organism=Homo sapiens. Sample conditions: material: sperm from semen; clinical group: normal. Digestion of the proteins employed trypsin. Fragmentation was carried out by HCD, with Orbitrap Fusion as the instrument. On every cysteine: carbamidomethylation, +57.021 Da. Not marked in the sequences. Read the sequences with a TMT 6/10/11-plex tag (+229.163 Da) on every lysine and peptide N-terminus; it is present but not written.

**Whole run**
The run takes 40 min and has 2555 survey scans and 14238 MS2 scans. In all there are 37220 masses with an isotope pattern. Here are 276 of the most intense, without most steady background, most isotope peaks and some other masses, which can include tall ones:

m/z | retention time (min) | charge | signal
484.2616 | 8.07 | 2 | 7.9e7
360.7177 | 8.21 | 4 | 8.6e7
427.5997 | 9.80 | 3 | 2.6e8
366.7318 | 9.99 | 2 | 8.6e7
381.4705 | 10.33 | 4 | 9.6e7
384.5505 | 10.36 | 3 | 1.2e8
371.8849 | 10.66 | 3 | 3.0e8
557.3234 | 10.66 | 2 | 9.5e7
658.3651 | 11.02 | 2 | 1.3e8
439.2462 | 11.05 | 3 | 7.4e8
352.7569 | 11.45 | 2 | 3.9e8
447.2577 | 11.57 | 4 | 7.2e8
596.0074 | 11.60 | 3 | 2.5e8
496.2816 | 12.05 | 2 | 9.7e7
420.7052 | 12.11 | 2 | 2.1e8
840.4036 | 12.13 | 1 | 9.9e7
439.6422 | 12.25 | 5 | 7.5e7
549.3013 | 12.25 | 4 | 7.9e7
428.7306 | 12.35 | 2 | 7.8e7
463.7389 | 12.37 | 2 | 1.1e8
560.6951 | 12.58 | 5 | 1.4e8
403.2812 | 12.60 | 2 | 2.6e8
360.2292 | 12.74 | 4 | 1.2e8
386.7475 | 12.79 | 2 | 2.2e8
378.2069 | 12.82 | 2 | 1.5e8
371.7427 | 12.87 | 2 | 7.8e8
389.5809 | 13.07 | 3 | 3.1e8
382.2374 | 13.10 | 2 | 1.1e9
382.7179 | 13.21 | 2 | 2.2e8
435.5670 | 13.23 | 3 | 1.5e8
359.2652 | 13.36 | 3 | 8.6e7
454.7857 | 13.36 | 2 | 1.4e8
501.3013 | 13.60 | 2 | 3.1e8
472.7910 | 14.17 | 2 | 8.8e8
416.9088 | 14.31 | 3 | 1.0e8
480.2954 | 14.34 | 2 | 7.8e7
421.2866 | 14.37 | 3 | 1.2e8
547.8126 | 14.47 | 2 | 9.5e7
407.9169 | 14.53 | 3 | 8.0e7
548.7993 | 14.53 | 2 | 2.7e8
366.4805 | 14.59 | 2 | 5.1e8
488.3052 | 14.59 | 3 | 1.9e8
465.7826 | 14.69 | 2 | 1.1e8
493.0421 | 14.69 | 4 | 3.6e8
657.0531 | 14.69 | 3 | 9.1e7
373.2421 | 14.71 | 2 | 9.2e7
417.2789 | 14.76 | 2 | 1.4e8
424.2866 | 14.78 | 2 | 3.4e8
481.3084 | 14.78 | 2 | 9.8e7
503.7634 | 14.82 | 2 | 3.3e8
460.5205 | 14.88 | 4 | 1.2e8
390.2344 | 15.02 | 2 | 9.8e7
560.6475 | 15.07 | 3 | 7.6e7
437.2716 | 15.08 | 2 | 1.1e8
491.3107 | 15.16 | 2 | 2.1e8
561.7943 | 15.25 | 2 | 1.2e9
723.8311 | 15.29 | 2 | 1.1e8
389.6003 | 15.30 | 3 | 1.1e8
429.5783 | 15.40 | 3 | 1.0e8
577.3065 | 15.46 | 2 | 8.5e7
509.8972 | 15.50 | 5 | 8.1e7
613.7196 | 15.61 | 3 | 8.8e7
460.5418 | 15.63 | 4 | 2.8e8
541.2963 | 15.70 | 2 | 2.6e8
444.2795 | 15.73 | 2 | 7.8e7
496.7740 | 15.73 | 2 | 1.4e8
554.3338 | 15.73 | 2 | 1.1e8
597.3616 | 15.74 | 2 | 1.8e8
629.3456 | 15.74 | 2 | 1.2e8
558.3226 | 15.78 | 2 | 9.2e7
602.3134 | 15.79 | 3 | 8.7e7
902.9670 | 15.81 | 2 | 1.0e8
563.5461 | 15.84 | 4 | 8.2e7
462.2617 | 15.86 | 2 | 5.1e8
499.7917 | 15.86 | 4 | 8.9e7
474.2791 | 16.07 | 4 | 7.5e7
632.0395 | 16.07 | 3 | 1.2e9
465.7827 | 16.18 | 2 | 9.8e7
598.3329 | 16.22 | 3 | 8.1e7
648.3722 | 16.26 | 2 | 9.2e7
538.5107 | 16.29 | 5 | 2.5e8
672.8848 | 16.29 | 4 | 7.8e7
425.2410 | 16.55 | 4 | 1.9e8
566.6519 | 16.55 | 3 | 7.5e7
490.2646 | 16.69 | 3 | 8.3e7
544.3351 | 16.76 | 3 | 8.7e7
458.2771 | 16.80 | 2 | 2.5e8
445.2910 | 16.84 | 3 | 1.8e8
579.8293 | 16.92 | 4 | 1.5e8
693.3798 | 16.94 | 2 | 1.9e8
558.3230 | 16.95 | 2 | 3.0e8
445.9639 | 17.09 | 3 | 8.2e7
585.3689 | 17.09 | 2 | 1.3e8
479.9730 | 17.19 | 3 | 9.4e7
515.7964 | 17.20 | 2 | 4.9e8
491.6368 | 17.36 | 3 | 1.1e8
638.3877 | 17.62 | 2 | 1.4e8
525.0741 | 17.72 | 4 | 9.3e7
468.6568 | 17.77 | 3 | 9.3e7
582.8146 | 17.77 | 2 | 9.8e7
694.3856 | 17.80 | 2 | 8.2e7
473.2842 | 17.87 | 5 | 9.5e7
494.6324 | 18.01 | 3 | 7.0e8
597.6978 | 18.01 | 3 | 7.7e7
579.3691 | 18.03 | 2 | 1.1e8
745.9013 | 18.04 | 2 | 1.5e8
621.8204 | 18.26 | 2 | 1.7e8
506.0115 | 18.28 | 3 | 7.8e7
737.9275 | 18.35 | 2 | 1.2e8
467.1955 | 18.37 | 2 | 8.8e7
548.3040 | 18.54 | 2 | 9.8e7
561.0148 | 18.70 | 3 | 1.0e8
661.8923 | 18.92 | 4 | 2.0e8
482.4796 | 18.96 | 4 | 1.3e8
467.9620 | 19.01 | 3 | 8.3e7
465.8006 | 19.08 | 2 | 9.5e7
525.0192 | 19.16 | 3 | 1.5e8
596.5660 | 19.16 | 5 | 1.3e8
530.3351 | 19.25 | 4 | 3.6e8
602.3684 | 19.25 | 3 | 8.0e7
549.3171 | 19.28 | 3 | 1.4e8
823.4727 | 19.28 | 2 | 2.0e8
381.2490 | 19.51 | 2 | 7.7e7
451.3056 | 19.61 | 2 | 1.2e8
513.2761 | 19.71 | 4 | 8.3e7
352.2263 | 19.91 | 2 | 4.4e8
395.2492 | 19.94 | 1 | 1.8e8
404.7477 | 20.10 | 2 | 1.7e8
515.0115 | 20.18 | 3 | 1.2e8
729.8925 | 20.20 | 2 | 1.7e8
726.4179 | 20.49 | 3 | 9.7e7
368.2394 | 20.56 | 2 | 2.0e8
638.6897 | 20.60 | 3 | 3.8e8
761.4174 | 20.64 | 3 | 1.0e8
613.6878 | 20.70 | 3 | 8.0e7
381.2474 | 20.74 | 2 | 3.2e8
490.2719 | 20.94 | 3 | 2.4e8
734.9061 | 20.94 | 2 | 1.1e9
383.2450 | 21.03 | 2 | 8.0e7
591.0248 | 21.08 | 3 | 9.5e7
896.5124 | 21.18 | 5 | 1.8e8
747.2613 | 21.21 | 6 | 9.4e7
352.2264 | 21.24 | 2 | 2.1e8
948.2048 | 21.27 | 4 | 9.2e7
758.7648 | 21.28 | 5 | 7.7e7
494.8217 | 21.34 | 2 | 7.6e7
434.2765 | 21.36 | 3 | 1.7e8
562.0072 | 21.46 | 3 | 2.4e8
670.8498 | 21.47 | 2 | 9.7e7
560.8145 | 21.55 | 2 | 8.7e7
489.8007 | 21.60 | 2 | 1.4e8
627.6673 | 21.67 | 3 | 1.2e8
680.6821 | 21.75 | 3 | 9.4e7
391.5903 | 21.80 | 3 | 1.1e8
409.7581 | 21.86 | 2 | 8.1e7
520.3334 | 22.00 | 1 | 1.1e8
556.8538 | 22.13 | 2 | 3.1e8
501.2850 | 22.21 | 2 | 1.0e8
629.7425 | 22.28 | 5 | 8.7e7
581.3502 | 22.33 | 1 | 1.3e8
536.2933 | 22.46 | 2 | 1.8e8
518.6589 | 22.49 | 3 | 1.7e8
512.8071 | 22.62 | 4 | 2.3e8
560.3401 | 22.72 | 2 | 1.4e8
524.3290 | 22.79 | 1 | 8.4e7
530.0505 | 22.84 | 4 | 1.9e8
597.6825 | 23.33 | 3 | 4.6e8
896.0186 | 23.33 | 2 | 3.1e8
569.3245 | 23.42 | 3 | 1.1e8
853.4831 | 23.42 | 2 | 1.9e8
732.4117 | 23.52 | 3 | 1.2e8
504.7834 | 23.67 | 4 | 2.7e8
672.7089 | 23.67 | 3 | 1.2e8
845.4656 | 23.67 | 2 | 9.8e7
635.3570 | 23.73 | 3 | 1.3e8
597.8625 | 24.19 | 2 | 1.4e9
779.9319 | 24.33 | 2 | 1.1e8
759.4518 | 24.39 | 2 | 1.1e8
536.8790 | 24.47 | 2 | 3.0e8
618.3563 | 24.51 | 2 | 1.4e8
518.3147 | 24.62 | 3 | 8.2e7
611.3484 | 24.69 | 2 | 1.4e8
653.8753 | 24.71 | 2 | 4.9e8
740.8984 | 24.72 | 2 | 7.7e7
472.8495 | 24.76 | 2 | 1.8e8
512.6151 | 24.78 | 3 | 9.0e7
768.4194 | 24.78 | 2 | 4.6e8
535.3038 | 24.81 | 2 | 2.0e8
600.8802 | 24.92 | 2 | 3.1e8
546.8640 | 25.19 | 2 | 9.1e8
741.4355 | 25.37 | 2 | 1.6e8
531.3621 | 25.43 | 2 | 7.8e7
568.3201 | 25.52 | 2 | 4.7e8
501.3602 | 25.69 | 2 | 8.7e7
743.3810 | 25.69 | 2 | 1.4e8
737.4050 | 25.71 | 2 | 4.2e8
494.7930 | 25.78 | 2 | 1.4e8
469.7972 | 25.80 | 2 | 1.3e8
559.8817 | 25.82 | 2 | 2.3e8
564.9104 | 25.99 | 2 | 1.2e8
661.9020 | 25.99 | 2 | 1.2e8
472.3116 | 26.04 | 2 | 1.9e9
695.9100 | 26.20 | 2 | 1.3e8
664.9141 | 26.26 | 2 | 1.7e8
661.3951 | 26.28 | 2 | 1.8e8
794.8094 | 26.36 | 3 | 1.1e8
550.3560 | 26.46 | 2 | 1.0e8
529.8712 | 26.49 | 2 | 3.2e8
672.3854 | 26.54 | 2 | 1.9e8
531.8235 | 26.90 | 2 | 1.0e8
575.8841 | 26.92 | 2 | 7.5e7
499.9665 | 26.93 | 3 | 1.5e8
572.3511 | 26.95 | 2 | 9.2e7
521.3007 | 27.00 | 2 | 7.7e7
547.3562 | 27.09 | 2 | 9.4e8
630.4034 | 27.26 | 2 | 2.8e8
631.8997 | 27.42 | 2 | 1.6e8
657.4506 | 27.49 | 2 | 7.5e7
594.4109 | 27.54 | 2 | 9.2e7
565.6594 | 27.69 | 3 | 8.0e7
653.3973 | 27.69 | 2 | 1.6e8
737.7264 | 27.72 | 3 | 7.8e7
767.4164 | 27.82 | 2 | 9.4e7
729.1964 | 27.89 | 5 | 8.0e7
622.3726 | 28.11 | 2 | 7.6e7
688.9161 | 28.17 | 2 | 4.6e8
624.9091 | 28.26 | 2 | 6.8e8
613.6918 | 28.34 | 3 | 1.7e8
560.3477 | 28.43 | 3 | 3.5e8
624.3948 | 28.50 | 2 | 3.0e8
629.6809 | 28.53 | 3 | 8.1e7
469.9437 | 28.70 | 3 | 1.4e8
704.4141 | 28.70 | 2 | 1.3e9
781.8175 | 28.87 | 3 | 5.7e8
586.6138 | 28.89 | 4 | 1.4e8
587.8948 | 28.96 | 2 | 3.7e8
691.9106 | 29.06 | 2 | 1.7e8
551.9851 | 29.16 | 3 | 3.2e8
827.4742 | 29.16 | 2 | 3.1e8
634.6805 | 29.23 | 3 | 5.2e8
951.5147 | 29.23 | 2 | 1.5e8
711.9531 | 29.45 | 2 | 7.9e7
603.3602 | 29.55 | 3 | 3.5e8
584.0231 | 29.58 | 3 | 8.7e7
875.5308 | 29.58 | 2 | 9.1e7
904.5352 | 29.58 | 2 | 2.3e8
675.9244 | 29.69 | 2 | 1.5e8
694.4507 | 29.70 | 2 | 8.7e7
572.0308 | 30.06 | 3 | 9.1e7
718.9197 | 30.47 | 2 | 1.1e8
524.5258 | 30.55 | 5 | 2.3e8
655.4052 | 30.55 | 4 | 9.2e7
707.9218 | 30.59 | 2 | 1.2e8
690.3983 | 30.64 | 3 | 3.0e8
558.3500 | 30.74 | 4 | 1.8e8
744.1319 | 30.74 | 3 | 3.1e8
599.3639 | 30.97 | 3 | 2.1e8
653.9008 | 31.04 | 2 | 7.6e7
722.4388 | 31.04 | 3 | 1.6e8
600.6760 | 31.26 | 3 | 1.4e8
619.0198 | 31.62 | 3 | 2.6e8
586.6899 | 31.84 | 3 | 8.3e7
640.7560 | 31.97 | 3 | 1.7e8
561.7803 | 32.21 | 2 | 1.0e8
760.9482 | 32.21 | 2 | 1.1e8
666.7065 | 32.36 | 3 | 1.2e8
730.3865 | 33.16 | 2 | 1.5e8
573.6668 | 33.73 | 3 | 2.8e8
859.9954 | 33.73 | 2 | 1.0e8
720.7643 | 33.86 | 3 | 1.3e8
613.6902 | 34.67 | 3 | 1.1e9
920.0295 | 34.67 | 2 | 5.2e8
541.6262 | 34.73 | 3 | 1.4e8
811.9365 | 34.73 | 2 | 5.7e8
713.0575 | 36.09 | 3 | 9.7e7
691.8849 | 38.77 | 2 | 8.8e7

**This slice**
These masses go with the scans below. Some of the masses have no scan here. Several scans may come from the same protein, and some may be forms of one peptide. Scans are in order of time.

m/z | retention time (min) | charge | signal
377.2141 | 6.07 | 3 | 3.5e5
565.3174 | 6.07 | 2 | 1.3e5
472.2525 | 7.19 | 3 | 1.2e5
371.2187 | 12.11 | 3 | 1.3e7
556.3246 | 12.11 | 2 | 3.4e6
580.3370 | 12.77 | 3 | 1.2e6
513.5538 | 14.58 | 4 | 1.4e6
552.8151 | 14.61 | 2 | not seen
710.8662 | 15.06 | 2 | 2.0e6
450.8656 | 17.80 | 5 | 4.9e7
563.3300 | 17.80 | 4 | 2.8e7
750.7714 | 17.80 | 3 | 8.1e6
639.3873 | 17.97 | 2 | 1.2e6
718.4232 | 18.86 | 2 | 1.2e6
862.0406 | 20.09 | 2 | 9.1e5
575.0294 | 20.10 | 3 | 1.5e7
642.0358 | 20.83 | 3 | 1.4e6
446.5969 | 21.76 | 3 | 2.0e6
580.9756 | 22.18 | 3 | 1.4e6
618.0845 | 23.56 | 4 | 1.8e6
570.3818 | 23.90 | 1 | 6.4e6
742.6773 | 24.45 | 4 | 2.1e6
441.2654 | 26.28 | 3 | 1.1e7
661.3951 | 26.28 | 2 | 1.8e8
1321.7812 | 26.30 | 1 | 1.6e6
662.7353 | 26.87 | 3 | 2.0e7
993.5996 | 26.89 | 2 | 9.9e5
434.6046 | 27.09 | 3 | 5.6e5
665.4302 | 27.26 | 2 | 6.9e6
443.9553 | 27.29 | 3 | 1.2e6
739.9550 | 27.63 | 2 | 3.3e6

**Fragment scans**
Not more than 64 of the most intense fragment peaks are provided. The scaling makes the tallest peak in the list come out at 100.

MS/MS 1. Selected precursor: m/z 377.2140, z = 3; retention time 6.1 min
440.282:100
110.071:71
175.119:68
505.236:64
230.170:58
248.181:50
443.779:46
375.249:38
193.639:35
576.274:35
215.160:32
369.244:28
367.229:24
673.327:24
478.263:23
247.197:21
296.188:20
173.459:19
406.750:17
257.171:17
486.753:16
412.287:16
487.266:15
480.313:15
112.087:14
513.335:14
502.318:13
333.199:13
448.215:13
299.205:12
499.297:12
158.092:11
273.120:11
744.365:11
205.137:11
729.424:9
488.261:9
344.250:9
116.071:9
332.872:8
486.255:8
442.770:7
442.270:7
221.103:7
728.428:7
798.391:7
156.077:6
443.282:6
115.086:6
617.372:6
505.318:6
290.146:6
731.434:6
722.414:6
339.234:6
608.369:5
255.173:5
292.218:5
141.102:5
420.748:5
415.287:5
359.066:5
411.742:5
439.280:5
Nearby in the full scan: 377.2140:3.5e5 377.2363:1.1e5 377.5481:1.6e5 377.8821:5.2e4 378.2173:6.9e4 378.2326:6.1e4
Fragment assignments: 112.087 is Imm-R-NH3; 158.092 is y1-NH3; 175.119 is y1; 193.639 is b1^2; 230.170 is tag ion; 273.120 is y2-NH3; 290.146 is y2; 333.199 is b5-NH3^2; 411.742 is b7-H2O^2; 420.748 is b7^2; 440.282 is b2-NH3; 448.215 is y4; 478.263 is b8^2; 505.236 is y5; 576.274 is y6; 608.369 is b4-NH3; 673.327 is y7; 722.414 is b6-NH3; 744.365 is y8
Match: RAPAGGTDR, confident
From: Isoform 2 of Protein RUFY3 (RUFY3, Q7L099-2)

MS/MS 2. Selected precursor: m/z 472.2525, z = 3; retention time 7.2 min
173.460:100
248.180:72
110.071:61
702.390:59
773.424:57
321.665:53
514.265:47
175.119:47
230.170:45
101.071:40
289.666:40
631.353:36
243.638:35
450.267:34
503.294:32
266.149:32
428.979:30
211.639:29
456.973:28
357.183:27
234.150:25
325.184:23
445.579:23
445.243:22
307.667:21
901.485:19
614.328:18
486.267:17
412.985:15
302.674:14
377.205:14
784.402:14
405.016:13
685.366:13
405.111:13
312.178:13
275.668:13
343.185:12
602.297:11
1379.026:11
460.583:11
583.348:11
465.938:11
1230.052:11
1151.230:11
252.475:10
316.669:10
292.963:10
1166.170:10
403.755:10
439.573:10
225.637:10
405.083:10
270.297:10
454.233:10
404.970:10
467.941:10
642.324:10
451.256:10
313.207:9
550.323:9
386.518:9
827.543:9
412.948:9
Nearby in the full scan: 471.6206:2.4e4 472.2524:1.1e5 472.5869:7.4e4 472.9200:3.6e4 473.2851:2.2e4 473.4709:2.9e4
Fragment assignments: 101.071 is Imm-Q; 110.071 is Imm-H; 175.119 is y1; 230.170 is tag ion; 243.638 is y4-NH3^2; 307.667 is y5-NH3^2; 321.665 is b3^2; 343.185 is y6-NH3^2; 357.183 is b4^2; 377.205 is b1; 450.267 is b2-CH4SO; 486.267 is a2; 503.294 is y4; 514.265 is b2; 614.328 is a3; 631.353 is y5; 642.324 is b3; 685.366 is y6-NH3; 702.390 is y6; 773.424 is y7; 784.402 is b5; 901.485 is y8
Match: M[Oxidation]HQAAQNTIR, confident
From: BBSome-interacting protein 1 (BBIP1, A8MTZ0)

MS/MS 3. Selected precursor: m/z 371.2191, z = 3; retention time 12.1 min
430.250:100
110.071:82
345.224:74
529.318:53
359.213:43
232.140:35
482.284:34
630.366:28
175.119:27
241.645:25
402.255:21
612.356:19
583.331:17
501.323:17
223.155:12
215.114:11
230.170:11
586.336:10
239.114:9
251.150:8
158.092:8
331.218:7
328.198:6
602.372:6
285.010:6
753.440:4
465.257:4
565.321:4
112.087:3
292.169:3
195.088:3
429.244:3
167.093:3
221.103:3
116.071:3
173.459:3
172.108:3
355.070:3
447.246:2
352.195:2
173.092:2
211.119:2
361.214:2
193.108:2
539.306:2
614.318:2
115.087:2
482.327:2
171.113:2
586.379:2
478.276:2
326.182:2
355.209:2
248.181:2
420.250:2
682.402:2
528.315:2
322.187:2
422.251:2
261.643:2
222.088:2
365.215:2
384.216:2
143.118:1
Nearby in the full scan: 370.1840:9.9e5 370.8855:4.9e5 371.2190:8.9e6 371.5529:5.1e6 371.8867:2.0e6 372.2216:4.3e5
Fragment assignments: 110.071 is Imm-H; 112.087 is Imm-R-NH3; 143.118 is internal-AV-CO; 158.092 is y1-NH3; 171.113 is internal-AV; 175.119 is y1; 211.119 is internal-TH-CO; 215.114 is y2-NH3; 221.103 is internal-TH-H2O; 223.155 is internal-HI-CO; 230.170 is tag ion; 232.140 is y2; 239.114 is internal-TH; 241.645 is y4^2; 251.150 is internal-HI; 292.169 is y5^2; 328.198 is y3-NH3; 331.218 is a1; 345.224 is y3; 352.195 is internal-THI; 359.213 is b1; 365.215 is precursor-H2O^3; 384.216 is b5^2; 402.255 is a2; 430.250 is b2; 465.257 is y4-NH3; 482.284 is y4; 501.323 is a3; 529.318 is b3; 565.321 is y5-H2O; 583.331 is y5; 602.372 is a4; 612.356 is b4-H2O; 630.366 is b4; 682.402 is y6; 753.440 is y7
Match: EAVTHIGR, confident
From: Eukaryotic translation initiation factor 4E (EIF4E, P06730)

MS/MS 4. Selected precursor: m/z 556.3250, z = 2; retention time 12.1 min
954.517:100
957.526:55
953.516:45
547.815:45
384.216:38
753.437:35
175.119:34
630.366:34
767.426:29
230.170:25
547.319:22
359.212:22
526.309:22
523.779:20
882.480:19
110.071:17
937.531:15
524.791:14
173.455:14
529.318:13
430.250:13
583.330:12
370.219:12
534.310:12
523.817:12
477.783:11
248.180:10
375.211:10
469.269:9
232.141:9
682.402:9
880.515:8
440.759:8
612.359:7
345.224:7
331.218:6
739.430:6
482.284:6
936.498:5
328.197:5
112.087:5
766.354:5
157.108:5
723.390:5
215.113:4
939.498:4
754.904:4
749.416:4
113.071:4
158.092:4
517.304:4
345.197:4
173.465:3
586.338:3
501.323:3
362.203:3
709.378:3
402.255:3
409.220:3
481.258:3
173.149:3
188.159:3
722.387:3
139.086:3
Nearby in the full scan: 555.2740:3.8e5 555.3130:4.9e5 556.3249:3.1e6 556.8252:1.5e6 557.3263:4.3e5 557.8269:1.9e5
The same neutral mass as scan 3, in a different charge state and at about the same time. Shared peaks include scan 3's b5^2, y1, y2, y3, y4, y5, y6 and y7.
Fragment assignments: 110.071 is Imm-H; 112.087 is Imm-R-NH3; 157.108 is y1-H2O; 158.092 is y1-NH3; 175.119 is y1; 215.113 is y2-NH3; 230.170 is tag ion; 232.141 is y2; 328.197 is y3-NH3; 331.218 is a1; 345.224 is y3; 359.212 is b1; 375.211 is b5-H2O^2; 384.216 is b5^2; 402.255 is a2; 409.220 is internal-AVTH; 430.250 is b2; 440.759 is b6^2; 469.269 is b7^2; 482.284 is y4; 501.323 is a3; 529.318 is b3; 547.319 is precursor-H2O^2; 547.815 is precursor-NH3^2; 583.330 is y5; 612.359 is b4-H2O; 630.366 is b4; 682.402 is y6; 739.430 is a5; 749.416 is b5-H2O; 753.437 is y7; 767.426 is b5; 880.515 is b6; 937.531 is b7
Match: EAVTHIGR, confident
From: Eukaryotic translation initiation factor 4E (EIF4E, P06730)

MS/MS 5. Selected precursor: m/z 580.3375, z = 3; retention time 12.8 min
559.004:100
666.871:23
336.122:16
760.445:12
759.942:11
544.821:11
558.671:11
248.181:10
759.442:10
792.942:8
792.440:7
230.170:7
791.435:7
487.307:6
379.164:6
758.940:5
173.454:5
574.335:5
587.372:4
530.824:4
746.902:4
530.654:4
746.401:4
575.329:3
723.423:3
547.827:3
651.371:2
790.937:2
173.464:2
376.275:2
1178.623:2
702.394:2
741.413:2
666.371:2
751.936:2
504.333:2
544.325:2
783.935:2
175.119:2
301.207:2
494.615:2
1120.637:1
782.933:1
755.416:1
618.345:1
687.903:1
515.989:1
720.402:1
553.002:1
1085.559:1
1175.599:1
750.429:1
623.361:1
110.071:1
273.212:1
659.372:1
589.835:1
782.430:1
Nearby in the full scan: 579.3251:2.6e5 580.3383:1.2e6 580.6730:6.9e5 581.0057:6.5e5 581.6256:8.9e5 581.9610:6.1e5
Fragment assignments: 230.170 is tag ion; 273.212 is a1; 301.207 is b1; 376.275 is y1; 487.307 is b5^2; 504.333 is y2; 544.821 is b6^2; 559.004 is precursor-CH4SO^3; 574.335 is precursor-H2O^3; 587.372 is y3-CH4SO; 651.371 is y3; 702.394 is y4-CH4SO
Match: ATVKDDM[Oxidation]QK, fairly confident
From: Enkurin (ENKUR, Q8TC29)

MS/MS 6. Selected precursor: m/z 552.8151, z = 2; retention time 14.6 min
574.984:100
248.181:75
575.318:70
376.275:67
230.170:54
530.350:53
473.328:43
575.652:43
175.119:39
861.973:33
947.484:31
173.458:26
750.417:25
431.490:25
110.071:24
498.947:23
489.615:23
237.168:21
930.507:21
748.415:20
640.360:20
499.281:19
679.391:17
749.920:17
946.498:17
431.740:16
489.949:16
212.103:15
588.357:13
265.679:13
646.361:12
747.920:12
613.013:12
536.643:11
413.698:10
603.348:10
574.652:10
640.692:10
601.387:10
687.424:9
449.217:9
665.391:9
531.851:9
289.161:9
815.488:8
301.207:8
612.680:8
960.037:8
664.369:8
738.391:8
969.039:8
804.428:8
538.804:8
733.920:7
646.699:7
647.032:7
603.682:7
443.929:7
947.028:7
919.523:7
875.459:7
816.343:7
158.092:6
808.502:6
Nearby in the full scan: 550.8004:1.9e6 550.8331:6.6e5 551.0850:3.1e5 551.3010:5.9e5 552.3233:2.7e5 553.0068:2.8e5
Fragment assignments: 158.092 is y1-NH3; 175.119 is y1; 230.170 is tag ion; 301.207 is b1; 473.328 is a3; 588.357 is b4; 687.424 is b5; 804.428 is y7; 815.488 is b6; 930.507 is b7
Match: ASLSVQDR, fairly confident
From: Protein mono-ADP-ribosyltransferase PARP10 (PARP10, Q53GL7)

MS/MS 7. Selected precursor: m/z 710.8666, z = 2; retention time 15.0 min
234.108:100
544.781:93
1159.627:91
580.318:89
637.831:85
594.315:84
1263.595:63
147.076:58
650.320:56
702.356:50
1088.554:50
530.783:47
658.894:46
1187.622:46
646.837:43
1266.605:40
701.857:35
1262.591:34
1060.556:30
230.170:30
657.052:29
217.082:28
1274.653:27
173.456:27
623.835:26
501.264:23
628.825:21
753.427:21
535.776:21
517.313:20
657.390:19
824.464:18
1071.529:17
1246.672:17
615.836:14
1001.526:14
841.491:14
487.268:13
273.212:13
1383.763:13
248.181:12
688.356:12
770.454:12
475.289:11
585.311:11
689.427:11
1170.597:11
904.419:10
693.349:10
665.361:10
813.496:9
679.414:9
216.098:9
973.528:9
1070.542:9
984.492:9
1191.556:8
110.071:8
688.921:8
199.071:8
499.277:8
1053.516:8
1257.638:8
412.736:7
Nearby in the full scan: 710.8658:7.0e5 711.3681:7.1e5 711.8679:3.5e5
Fragment assignments: 147.076 is y1; 216.098 is y2-H2O; 217.082 is y2-NH3; 230.170 is tag ion; 234.108 is y2; 412.736 is b6-NH3^2; 501.264 is b7^2; 517.313 is b2; 535.776 is b8-H2O^2; 544.781 is b8^2; 585.311 is b9-H2O^2; 594.315 is b9^2; 628.825 is b10-H2O^2; 637.831 is b10^2; 701.857 is precursor-H2O^2; 702.356 is precursor-NH3^2; 753.427 is b5-NH3; 770.454 is b5; 813.496 is a6; 824.464 is b6-NH3; 841.491 is b6; 904.419 is y9; 973.528 is a7; 984.492 is b7-NH3; 1001.526 is b7; 1060.556 is a8; 1070.542 is b8-H2O; 1071.529 is b8-NH3; 1088.554 is b8; 1159.627 is a9; 1170.597 is b9-NH3; 1187.622 is b9; 1257.638 is b10-NH3; 1274.653 is b10
Match: MRPGVACSVSQ, confident
From: Large ribosomal subunit protein uL6 (RPL9, P32969)

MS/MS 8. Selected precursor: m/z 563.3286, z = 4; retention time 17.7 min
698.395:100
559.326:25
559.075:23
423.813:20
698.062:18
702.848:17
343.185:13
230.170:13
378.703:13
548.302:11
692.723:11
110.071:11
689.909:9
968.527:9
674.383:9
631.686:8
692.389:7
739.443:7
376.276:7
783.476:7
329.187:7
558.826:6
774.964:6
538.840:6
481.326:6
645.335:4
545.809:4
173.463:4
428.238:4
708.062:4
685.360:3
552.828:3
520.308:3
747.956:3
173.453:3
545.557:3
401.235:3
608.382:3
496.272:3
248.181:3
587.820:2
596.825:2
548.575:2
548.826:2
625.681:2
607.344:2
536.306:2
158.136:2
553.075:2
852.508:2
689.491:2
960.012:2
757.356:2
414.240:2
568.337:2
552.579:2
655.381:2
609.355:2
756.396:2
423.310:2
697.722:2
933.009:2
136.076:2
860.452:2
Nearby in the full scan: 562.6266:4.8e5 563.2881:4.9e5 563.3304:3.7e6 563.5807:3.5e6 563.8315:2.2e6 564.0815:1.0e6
Fragment assignments: 110.071 is Imm-H; 136.076 is Imm-Y; 230.170 is tag ion; 343.185 is b4^2; 376.276 is y1; 378.703 is b5^2; 401.235 is b2; 423.813 is y3^2; 428.238 is b6^2; 481.326 is y4^2; 520.308 is a3; 538.840 is y5^2; 548.302 is b3; 558.826 is precursor-H2O^4; 559.075 is precursor-NH3^4; 559.326 is precursor-NH3^4 13C; 568.337 is y10^3; 587.820 is b8^2; 608.382 is y6-NH3^2; 625.681 is b12^3; 645.335 is b9^2; 655.381 is y12^3; 685.360 is b4; 689.909 is y7-NH3^2; 702.848 is b10^2; 739.443 is y8-NH3^2; 747.956 is y8^2; 756.396 is b5; 774.964 is y9-NH3^2; 783.476 is y9^2
Match: GNFHAVYRDDLKK, confident
From: Protein S100-A8 (S100A8, P05109)

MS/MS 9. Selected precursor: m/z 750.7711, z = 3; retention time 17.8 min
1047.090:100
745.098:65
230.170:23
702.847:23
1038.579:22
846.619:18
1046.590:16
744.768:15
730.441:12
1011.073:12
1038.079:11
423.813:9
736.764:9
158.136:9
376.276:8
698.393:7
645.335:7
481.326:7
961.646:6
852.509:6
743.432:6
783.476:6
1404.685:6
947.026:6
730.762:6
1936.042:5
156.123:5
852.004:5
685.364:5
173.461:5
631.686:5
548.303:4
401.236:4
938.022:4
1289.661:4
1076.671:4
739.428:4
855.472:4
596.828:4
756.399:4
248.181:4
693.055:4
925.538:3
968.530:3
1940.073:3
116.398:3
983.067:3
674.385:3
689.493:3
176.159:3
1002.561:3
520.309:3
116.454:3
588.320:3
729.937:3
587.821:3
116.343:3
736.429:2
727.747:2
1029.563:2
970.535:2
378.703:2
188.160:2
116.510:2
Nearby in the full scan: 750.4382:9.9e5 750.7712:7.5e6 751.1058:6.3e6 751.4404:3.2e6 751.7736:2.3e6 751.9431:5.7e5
Same neutral mass as scan 8, at another charge and at about the same time. The peaks in common include scan 8's b5^2, b8^2, b9^2, b10^2, y1, y3^2, y4^2 and y9^2.
Fragment assignments: 230.170 is tag ion; 376.276 is y1; 378.703 is b5^2; 401.236 is b2; 423.813 is y3^2; 481.326 is y4^2; 520.309 is a3; 548.303 is b3; 587.821 is b8^2; 588.320 is b8^2 13C; 645.335 is b9^2; 685.364 is b4; 702.847 is b10^2; 744.768 is precursor-H2O^3; 745.098 is precursor-NH3^3; 756.399 is b5; 783.476 is y9^2; 846.619 is y3; 852.004 is y10^2; 852.509 is y10^2 13C; 855.472 is b6; 925.538 is y11^2; 938.022 is b12^2; 961.646 is y4; 1076.671 is y5; 1289.661 is b9; 1404.685 is b10
Match: GNFHAVYRDDLKK, confident
From: Protein S100-A8 (S100A8, P05109)

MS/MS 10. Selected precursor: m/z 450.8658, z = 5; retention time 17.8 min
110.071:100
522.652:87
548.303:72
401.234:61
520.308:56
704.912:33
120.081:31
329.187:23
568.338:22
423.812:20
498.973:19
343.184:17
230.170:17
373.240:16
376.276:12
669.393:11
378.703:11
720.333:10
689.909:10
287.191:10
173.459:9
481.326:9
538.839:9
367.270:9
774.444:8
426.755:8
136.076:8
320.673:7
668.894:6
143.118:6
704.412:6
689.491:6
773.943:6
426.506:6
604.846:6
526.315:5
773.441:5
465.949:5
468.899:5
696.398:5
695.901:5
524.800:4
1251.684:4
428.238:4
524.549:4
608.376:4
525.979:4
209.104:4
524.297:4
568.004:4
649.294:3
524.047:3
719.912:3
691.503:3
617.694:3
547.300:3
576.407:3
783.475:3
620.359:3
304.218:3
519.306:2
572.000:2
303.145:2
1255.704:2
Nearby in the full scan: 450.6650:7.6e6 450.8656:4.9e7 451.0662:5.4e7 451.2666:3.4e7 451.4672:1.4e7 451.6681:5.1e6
Same neutral mass as scan 9, at another charge and at about the same time. Recurring here: that scan's b2, b3, b5^2, y1, y3^2, y4^2 and y9^2.
Fragment assignments: 110.071 is Imm-H; 120.081 is Imm-F; 136.076 is Imm-Y; 209.104 is internal-HA; 230.170 is tag ion; 287.191 is b1; 343.184 is b4^2; 367.270 is y2^2; 373.240 is a2; 376.276 is y1; 378.703 is b5^2; 401.234 is b2; 423.812 is y3^2; 428.238 is b6^2; 465.949 is y7^3; 468.899 is b10^3; 481.326 is y4^2; 498.973 is y8^3; 520.308 is a3; 522.652 is y9^3; 538.839 is y5^2; 548.303 is b3; 568.338 is y10^3; 608.376 is y6-NH3^2; 689.909 is y7-NH3^2; 783.475 is y9^2
Match: GNFHAVYRDDLKK, confident
From: Protein S100-A8 (S100A8, P05109)

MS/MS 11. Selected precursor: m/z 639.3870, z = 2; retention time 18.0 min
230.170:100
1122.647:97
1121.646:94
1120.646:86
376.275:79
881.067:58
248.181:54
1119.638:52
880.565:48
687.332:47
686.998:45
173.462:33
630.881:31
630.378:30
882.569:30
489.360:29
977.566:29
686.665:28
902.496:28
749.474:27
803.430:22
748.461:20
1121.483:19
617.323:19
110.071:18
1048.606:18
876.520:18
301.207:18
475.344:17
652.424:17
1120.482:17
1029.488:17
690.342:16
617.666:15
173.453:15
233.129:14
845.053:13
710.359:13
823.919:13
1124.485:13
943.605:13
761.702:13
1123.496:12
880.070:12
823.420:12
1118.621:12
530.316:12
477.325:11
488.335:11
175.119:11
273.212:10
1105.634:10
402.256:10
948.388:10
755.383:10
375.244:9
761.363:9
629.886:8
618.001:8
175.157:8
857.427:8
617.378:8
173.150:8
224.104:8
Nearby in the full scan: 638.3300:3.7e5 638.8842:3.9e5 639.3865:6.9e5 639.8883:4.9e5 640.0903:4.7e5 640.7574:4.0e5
Fragment assignments: 230.170 is tag ion; 273.212 is a1; 301.207 is b1; 376.275 is y1; 402.256 is b2; 475.344 is y2; 530.316 is b3; 630.378 is precursor-H2O^2; 630.881 is precursor-NH3^2; 690.342 is b4; 748.461 is y4; 803.430 is b5; 876.520 is y5; 902.496 is b6; 977.566 is y6
Match: ATQCLVK, confident
From: WD repeat-containing protein 62 (WDR62, O43379)

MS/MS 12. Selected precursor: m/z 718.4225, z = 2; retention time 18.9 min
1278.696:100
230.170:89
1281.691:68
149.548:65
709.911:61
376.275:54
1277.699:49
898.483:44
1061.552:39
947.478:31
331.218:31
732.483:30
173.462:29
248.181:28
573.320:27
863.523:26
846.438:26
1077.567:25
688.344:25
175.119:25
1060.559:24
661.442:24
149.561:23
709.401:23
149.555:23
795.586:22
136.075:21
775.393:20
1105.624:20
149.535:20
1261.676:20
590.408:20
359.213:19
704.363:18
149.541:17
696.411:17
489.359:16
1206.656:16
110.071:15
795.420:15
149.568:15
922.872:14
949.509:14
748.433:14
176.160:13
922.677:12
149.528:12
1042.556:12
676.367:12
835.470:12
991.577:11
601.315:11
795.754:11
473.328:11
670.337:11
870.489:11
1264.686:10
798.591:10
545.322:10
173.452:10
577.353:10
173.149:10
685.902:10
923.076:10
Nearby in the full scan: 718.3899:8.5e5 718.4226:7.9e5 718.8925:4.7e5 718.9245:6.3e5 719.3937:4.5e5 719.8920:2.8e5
Fragment assignments: 230.170 is tag ion; 331.218 is b1; 376.275 is y1; 489.359 is y2; 545.322 is a3; 573.320 is b3; 590.408 is y3; 661.442 is y4; 676.367 is a4; 704.363 is b4; 709.911 is precursor-NH3^2; 732.483 is y5; 775.393 is b5; 846.438 is b6; 863.523 is y6; 947.478 is b7; 991.577 is y7; 1042.556 is b8-H2O; 1060.559 is b8; 1105.624 is y8
Match: TNQMAATIK, confident
From: Isoform 2 of Protein RUFY3 (RUFY3, Q7L099-2) (or a close relative)
Further peaks fit a co-eluting peptide: EQNSPIYISR, charge 2, m/z 718.39; its peaks: 175.119 is y1; 601.315 is b3; 688.344 is b4; 748.433 is y6; 835.470 is y7; 898.483 is b6; 949.509 is y8; 1061.552 is b7; 1077.567 is y9

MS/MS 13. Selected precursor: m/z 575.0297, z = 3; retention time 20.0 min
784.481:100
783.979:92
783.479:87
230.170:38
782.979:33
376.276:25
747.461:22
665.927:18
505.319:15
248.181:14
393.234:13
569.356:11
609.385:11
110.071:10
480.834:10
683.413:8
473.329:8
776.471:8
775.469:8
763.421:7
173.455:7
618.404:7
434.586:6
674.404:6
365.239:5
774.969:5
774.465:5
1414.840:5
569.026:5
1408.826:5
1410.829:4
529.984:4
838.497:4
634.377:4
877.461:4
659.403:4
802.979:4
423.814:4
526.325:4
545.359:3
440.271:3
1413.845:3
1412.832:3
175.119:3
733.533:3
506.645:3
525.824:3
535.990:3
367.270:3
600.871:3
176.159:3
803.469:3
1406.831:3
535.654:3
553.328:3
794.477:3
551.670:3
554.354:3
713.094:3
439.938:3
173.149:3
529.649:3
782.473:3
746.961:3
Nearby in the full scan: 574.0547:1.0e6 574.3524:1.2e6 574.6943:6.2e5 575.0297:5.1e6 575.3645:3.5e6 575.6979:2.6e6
Fragment assignments: 230.170 is tag ion; 365.239 is a1; 367.270 is y2^2; 376.276 is y1; 393.234 is b1; 423.814 is y3^2; 480.834 is y4^2; 545.359 is y5^2; 569.026 is precursor-H2O^3; 569.356 is precursor-NH3^3; 600.871 is y6-NH3^2; 609.385 is y6^2; 634.377 is b3; 665.927 is y7^2; 674.404 is b7^2; 733.533 is y2; 763.421 is b4; 877.461 is b5
Match: YIQENLKK, confident
From: Enkurin (ENKUR, Q8TC29)

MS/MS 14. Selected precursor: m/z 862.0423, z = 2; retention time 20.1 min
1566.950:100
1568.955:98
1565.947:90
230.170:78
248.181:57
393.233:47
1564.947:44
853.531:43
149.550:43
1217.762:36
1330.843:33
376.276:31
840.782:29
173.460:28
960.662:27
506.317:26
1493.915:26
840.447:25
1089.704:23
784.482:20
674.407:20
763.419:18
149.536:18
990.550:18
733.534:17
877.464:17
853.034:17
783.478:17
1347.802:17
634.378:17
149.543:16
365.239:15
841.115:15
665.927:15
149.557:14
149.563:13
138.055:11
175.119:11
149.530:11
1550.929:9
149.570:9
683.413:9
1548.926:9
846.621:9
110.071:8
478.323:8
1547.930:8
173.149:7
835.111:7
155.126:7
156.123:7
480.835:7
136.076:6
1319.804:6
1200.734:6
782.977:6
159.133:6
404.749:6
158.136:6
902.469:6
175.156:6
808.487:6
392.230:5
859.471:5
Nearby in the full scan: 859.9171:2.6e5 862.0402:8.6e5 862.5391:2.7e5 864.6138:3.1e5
The same neutral mass as scan 13, at another charge and at about the same time. Shared peaks include that scan's b3, b4, b5, b7^2, y1, y2, y4^2 and y7^2.
Fragment assignments: 136.076 is Imm-Y; 230.170 is tag ion; 365.239 is a1; 376.276 is y1; 393.233 is b1; 478.323 is a2; 480.835 is y4^2; 506.317 is b2; 634.378 is b3; 665.927 is y7^2; 674.407 is b7^2; 733.534 is y2; 763.419 is b4; 846.621 is y3; 853.034 is precursor-H2O^2; 853.531 is precursor-NH3^2; 877.464 is b5; 960.662 is y4; 990.550 is b6; 1089.704 is y5; 1200.734 is y6-NH3; 1217.762 is y6; 1319.804 is a7; 1330.843 is y7; 1347.802 is b7
Match: YIQENLKK, confident
From: Enkurin (ENKUR, Q8TC29)

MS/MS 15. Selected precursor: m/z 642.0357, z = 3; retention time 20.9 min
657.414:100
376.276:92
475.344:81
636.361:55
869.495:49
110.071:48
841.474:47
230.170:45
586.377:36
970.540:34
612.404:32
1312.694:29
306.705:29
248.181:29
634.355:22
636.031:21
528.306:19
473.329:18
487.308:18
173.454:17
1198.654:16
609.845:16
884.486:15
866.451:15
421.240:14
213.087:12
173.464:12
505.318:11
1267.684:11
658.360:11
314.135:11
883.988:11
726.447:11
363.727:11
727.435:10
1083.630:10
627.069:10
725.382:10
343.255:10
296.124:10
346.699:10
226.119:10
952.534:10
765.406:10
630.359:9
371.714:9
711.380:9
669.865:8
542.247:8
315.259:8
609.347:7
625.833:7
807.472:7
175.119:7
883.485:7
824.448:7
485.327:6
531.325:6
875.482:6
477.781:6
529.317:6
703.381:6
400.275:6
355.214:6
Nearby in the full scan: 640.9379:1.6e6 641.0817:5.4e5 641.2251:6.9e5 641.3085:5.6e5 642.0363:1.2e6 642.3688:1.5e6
Fragment assignments: 110.071 is Imm-H; 213.087 is internal-PD; 230.170 is tag ion; 296.124 is internal-PDT-H2O; 306.705 is y3^2; 314.135 is internal-PDT; 315.259 is a1; 343.255 is b1; 355.214 is y4-NH3^2; 363.727 is y4^2; 376.276 is y1; 400.275 is b2; 421.240 is y5^2; 475.344 is y2; 477.781 is y6^2; 487.308 is b3; 528.306 is y7^2; 542.247 is internal-PDTIN[Deamidated]; 586.377 is b4; 612.404 is y3; 625.833 is y9-NH3^2; 636.031 is precursor-H2O^3; 636.361 is precursor-NH3^3; 657.414 is b5; 669.865 is y10^2; 725.382 is b12^2; 726.447 is y4; 824.448 is y5-NH3; 841.474 is y5; 869.495 is b7; 952.534 is b8-H2O; 970.540 is b8; 1083.630 is b9; 1198.654 is b10; 1267.684 is y9; 1312.694 is b11
Match: IGSVAPDTIN[Deamidated]NHVK, fairly confident
From: Nuclear receptor-binding protein (NRBP1, Q9UHY1)

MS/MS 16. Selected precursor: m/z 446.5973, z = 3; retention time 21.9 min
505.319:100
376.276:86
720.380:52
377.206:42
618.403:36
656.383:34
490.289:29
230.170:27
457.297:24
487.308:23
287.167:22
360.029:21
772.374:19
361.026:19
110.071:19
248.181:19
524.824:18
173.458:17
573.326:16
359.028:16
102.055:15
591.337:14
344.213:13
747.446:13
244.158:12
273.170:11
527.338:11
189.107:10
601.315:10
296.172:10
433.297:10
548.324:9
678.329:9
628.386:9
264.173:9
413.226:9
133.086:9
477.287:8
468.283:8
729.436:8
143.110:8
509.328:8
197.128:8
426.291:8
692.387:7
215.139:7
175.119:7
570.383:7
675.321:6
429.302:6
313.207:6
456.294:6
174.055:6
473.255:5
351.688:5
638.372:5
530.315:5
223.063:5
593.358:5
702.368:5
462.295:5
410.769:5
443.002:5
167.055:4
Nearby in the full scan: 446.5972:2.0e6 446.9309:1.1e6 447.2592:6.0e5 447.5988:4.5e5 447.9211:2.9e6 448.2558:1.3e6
Fragment assignments: 102.055 is Imm-E; 197.128 is internal-LT-H2O; 215.139 is internal-LT; 230.170 is tag ion; 244.158 is y2-H2O^2; 376.276 is y1; 377.206 is b1; 426.291 is b2-CH4SO; 462.295 is a2; 487.308 is y2-H2O; 490.289 is b2; 505.319 is y2; 527.338 is b3-CH4SO; 573.326 is b3-H2O; 591.337 is b3; 618.403 is y3; 656.383 is b4-CH4SO; 692.387 is a4; 702.368 is b4-H2O; 720.380 is b4; 729.436 is y4-H2O; 747.446 is y4
Match: M[Oxidation]LTELEK, confident
From: Protein S100-A8 (S100A8, P05109)

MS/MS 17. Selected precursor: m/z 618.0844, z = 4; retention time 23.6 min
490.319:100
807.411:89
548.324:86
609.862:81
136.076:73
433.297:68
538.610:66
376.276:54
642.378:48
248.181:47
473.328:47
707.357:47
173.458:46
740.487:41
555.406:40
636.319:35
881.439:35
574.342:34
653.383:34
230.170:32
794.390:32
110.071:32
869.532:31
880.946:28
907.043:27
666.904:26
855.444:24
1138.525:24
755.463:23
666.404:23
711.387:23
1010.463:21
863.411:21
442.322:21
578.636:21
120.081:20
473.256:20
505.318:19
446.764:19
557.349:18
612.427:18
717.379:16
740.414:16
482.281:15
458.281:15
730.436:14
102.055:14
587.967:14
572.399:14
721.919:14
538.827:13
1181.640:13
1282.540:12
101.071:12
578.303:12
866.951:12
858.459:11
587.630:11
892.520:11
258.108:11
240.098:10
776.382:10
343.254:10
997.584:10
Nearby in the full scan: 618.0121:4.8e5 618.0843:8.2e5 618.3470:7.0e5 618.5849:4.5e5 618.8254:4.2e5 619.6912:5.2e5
Fragment assignments: 101.071 is Imm-Q; 102.055 is Imm-E; 110.071 is Imm-H; 136.076 is Imm-Y; 230.170 is tag ion; 376.276 is y1; 446.764 is y5^2; 473.256 is b2; 482.281 is y6^2; 505.318 is y2; 538.827 is y7^2; 574.342 is y8^2; 609.862 is y9^2; 636.319 is b3; 642.378 is y3; 666.404 is y10^2; 666.904 is y10^2 13C; 707.357 is b4; 721.919 is y11-NH3^2; 730.436 is y11^2; 755.463 is y4; 776.382 is b5-H2O; 794.390 is b5; 863.411 is b6-H2O; 892.520 is y5; 1010.463 is b7; 1138.525 is b8
Match: QDYASSEQLAAIAHLHEK, confident
From: Ankyrin repeat and EF-hand domain-containing protein 1 (ANKEF1, Q9NU02)
Further peaks fit a co-eluting peptide: IVLGQEQDSYGGK, charge 3, m/z 618.01; its peaks: 433.297 is y2; 442.322 is b2; 490.319 is y3; 555.406 is b3; 612.427 is b4; 653.383 is y4; 740.414 is y5; 740.487 is b5; 855.444 is y6; 869.532 is b6; 997.584 is b7

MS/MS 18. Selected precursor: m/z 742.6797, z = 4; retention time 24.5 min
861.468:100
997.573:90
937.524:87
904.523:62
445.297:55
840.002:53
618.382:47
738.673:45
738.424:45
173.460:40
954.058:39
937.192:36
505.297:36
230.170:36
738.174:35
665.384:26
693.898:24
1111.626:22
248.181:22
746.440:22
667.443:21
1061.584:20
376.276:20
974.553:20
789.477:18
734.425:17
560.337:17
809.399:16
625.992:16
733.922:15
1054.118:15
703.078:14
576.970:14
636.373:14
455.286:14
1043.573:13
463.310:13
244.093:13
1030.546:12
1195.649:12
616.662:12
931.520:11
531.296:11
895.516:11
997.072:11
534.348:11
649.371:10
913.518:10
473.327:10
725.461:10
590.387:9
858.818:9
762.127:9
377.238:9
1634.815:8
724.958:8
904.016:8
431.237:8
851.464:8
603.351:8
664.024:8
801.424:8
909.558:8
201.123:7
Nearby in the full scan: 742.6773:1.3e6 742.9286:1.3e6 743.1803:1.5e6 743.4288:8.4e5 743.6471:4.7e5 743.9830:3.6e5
Fragment assignments: 201.123 is internal-IS; 230.170 is tag ion; 244.093 is internal-QD; 376.276 is y1; 377.238 is b1; 445.297 is y5^3; 505.297 is b2; 560.337 is y8^3; 590.387 is a3; 603.351 is y9^3; 618.382 is b3; 636.373 is y10^3; 665.384 is y11^3; 667.443 is y5^2; 703.078 is y12^3; 724.958 is y6^2; 725.461 is y6^2 13C; 738.174 is precursor-H2O^4; 738.424 is precursor-NH3^4; 738.673 is precursor-NH3^4 13C; 746.440 is b4; 789.477 is y7^2; 840.002 is y8^2; 861.468 is b5; 895.516 is y9-H2O^2; 904.523 is y9^2; 954.058 is y10^2; 974.553 is b6; 997.573 is y11^2; 1043.573 is b7-H2O; 1054.118 is y12^2; 1061.584 is b7; 1111.626 is y13^2; 1634.815 is b12
Match: FQIQDISVETEDNKEKK, confident
From: Spectrin beta chain, non-erythrocytic 1 (SPTBN1, Q01082) (or a close relative)

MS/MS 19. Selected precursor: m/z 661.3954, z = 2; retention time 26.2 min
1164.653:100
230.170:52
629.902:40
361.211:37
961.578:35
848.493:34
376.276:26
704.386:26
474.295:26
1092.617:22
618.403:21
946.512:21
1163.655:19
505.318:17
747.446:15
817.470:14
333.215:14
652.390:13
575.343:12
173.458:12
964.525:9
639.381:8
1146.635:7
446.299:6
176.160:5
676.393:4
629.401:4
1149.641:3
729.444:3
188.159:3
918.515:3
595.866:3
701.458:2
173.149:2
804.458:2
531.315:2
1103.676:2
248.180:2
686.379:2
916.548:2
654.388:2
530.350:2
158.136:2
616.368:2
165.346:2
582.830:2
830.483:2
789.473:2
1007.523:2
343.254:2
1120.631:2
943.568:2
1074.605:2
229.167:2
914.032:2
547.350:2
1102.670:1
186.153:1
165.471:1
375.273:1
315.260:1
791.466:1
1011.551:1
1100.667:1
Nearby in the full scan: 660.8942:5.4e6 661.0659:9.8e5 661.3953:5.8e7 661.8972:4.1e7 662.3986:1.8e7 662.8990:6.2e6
Against scan 16, this peptide measures about 15.99 Da lighter. The peaks in common include scan 16's y1, y2, y3 and y4. Shifted by that mass: scan 16's b1 to 361.211, b2 to 474.295, b3 to 575.343, b4 to 704.386.
Fragment assignments: 230.170 is tag ion; 333.215 is a1; 361.211 is b1; 376.276 is y1; 446.299 is a2; 474.295 is b2; 505.318 is y2; 547.350 is a3; 575.343 is b3; 618.403 is y3; 652.390 is precursor-H2O^2; 676.393 is a4; 686.379 is b4-H2O; 704.386 is b4; 747.446 is y4; 789.473 is a5; 817.470 is b5; 830.483 is y5-H2O; 848.493 is y5; 918.515 is a6; 943.568 is y6-H2O; 946.512 is b6; 961.578 is y6
Match: MLTELEK, confident
From: Protein S100-A8 (S100A8, P05109)

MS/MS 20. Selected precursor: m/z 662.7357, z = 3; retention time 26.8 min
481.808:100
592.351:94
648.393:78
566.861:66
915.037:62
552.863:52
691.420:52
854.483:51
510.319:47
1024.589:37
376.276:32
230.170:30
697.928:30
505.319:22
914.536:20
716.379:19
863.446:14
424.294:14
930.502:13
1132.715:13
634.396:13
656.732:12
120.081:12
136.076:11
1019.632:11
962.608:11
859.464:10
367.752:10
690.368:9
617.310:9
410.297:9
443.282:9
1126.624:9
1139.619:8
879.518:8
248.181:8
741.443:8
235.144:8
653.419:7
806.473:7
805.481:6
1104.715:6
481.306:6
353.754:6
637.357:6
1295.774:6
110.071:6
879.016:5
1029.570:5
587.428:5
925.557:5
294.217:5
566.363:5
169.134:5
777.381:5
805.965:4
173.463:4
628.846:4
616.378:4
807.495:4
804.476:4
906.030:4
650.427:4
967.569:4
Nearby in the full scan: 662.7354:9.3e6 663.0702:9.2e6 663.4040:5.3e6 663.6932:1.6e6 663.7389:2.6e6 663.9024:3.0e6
Fragment assignments: 120.081 is Imm-F; 136.076 is Imm-Y; 230.170 is tag ion; 294.217 is b1^2; 367.752 is b2^2; 376.276 is y1; 424.294 is b3^2; 481.808 is b4^2; 505.319 is y2; 510.319 is b5^2; 566.861 is b6^2; 587.428 is b1; 592.351 is y3; 648.393 is b7^2; 656.732 is precursor-H2O^3; 691.420 is y4; 697.928 is b8^2; 741.443 is b9^2; 805.965 is b10^2; 806.473 is b10^2 13C; 854.483 is y5; 962.608 is b4; 967.569 is y6; 1019.632 is b5; 1024.589 is y7; 1104.715 is a6; 1132.715 is b6; 1139.619 is y8; 1295.774 is b7
Match: KFLDGIYVSEK, confident
From: Large ribosomal subunit protein uL6 (RPL9, P32969)

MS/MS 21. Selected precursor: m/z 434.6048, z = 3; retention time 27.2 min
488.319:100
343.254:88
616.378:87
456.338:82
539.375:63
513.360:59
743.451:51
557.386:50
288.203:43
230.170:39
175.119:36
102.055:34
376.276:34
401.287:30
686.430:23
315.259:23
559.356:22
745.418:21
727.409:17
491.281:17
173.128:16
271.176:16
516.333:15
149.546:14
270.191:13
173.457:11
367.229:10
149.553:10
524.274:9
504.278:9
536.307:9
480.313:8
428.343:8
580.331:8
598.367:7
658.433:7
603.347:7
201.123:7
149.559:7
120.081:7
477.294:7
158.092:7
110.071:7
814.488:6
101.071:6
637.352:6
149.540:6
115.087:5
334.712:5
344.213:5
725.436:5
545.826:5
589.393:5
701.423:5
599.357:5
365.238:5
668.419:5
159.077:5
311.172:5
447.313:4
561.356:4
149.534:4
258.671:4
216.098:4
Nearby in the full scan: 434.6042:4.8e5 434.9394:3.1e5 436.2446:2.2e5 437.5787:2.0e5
Fragment assignments: 102.055 is Imm-E; 158.092 is y1-NH3; 159.077 is internal-AS; 173.128 is internal-SI-CO; 175.119 is y1; 201.123 is internal-SI; 216.098 is internal-GAS; 230.170 is tag ion; 270.191 is y2-H2O; 271.176 is y2-NH3; 288.203 is y2; 315.259 is a1; 343.254 is b1; 401.287 is y3; 428.343 is a2; 456.338 is b2; 488.319 is y4; 539.375 is b3-H2O; 557.386 is b3; 559.356 is y5; 598.367 is y6-H2O; 616.378 is y6; 658.433 is a4; 668.419 is b4-H2O; 686.430 is b4; 725.436 is b5-H2O; 727.409 is y7-H2O; 743.451 is b5; 745.418 is y7; 814.488 is b6
Match: IITEGASILR, confident
From: Protein phosphatase 3 catalytic subunit alpha (PPP3CA, Q08209)

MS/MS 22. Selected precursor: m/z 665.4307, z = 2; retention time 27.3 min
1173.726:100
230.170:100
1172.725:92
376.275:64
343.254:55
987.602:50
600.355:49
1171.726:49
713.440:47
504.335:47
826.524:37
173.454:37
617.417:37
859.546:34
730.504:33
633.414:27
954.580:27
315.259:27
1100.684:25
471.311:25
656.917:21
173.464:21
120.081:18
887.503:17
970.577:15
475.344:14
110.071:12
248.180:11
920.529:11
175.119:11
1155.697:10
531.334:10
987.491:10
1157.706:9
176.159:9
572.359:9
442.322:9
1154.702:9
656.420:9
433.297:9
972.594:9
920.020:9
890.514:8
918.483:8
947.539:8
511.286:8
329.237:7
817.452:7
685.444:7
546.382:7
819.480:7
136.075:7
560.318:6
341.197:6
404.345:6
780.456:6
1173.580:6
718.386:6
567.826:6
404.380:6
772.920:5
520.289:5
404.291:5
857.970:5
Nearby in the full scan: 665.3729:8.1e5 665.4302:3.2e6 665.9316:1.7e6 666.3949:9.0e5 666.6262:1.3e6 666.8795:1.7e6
Fragment assignments: 230.170 is tag ion; 315.259 is a1; 343.254 is b1; 376.275 is y1; 471.311 is b2; 504.335 is y2; 572.359 is a3; 600.355 is b3; 617.417 is y3; 656.420 is precursor-H2O^2; 656.917 is precursor-NH3^2; 685.444 is a4; 713.440 is b4; 730.504 is y4; 826.524 is b5; 859.546 is y5; 954.580 is b6; 970.577 is y6-NH3; 987.602 is y6
Match: LQELIQK, confident
From: Importin-5 (IPO5, O00410)

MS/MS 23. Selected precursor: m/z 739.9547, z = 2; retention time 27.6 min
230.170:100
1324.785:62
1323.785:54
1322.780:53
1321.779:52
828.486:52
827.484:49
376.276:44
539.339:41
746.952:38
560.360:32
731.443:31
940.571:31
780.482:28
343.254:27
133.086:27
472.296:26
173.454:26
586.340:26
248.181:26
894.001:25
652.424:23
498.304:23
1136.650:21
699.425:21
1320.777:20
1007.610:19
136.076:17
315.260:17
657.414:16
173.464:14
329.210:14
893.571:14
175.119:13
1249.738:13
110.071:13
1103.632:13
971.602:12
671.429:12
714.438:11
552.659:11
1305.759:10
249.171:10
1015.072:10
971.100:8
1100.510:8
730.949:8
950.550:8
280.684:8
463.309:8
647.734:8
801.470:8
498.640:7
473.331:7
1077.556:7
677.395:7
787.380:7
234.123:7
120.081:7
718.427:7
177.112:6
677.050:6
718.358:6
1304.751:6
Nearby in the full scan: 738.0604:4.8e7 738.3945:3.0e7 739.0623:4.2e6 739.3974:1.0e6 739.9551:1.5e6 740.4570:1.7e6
Fragment assignments: 136.076 is Imm-Y; 230.170 is tag ion; 315.260 is a1; 343.254 is b1; 376.276 is y1; 472.296 is b2; 539.339 is y2; 586.340 is b3; 652.424 is y3; 671.429 is a4; 699.425 is b4; 730.949 is precursor-H2O^2; 731.443 is precursor-NH3^2; 780.482 is y4; 827.484 is b5; 828.486 is b5 13C; 893.571 is y5; 940.571 is b6; 1007.610 is y6; 1103.632 is b7; 1136.650 is y7
Match: LENLQIYK, confident
From: Ankyrin repeat and EF-hand domain-containing protein 1 (ANKEF1, Q9NU02)

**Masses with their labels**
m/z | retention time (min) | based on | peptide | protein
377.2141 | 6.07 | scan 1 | RAPAGGTDR | RUFY3
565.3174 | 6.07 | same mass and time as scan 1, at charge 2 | RAPAGGTDR | RUFY3
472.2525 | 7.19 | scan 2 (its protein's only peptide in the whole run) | M[Oxidation]HQAAQNTIR | BBIP1 (rests on one peptide)
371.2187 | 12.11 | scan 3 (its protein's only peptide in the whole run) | EAVTHIGR | EIF4E (rests on one peptide)
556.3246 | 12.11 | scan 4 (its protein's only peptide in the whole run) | EAVTHIGR | EIF4E (rests on one peptide)
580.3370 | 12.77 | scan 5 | ATVKDDM[Oxidation]QK | ENKUR
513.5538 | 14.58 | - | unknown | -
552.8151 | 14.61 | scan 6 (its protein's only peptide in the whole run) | ASLSVQDR | PARP10 (rests on one peptide)
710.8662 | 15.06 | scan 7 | MRPGVACSVSQ | RPL9
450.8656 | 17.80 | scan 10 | GNFHAVYRDDLKK | S100A8
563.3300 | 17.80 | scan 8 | GNFHAVYRDDLKK | S100A8
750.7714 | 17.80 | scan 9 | GNFHAVYRDDLKK | S100A8
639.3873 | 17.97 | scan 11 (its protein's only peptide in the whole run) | ATQCLVK | WDR62 (rests on one peptide)
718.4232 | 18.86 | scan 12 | TNQMAATIK | RUFY3 (or a close relative)
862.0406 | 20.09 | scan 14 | YIQENLKK | ENKUR
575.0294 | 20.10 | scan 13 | YIQENLKK | ENKUR
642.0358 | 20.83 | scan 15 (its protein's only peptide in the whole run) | IGSVAPDTIN[Deamidated]NHVK | NRBP1 (rests on one peptide)
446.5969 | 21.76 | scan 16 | M[Oxidation]LTELEK | S100A8
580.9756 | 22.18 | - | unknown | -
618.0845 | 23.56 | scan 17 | QDYASSEQLAAIAHLHEK | ANKEF1
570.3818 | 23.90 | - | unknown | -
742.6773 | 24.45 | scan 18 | FQIQDISVETEDNKEKK | SPTBN1 (or a close relative)
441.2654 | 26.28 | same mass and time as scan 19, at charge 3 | MLTELEK | S100A8
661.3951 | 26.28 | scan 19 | MLTELEK | S100A8
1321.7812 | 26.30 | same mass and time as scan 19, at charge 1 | MLTELEK | S100A8
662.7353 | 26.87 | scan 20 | KFLDGIYVSEK | RPL9
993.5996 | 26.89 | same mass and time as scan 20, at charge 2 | KFLDGIYVSEK | RPL9
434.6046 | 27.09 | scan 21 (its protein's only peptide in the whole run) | IITEGASILR | PPP3CA (rests on one peptide)
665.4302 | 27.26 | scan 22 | LQELIQK | IPO5
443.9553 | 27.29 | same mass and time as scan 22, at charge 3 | LQELIQK | IPO5
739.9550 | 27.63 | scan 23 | LENLQIYK | ANKEF1

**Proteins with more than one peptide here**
- Scans 1 and 12: 2 peptides of Isoform 2 of Protein RUFY3 (RUFY3, Q7L099-2). These scans cover residues 32-40 and 493-501 of its 506 residues. 1 of the peptides could also come from a close relative.
- Scans 5, 13 and 14: 2 peptides of Enkurin (ENKUR, Q8TC29). These scans cover residues 33-41 and 175-182 of its 256 residues.
- Scans 7 and 20: 2 peptides of Large ribosomal subunit protein uL6 (RPL9, P32969). These scans cover residues 128-138 and 174-184 of its 192 residues.
- Scans 8, 9, 10, 16 and 19: 2 peptides of Protein S100-A8 (S100A8, P05109). These scans cover residues 1-7 and 24-36 of its 93 residues.
- Scans 17 and 23: 2 peptides of Ankyrin repeat and EF-hand domain-containing protein 1 (ANKEF1, Q9NU02). These scans cover residues 8-15 and 367-384 of its 776 residues.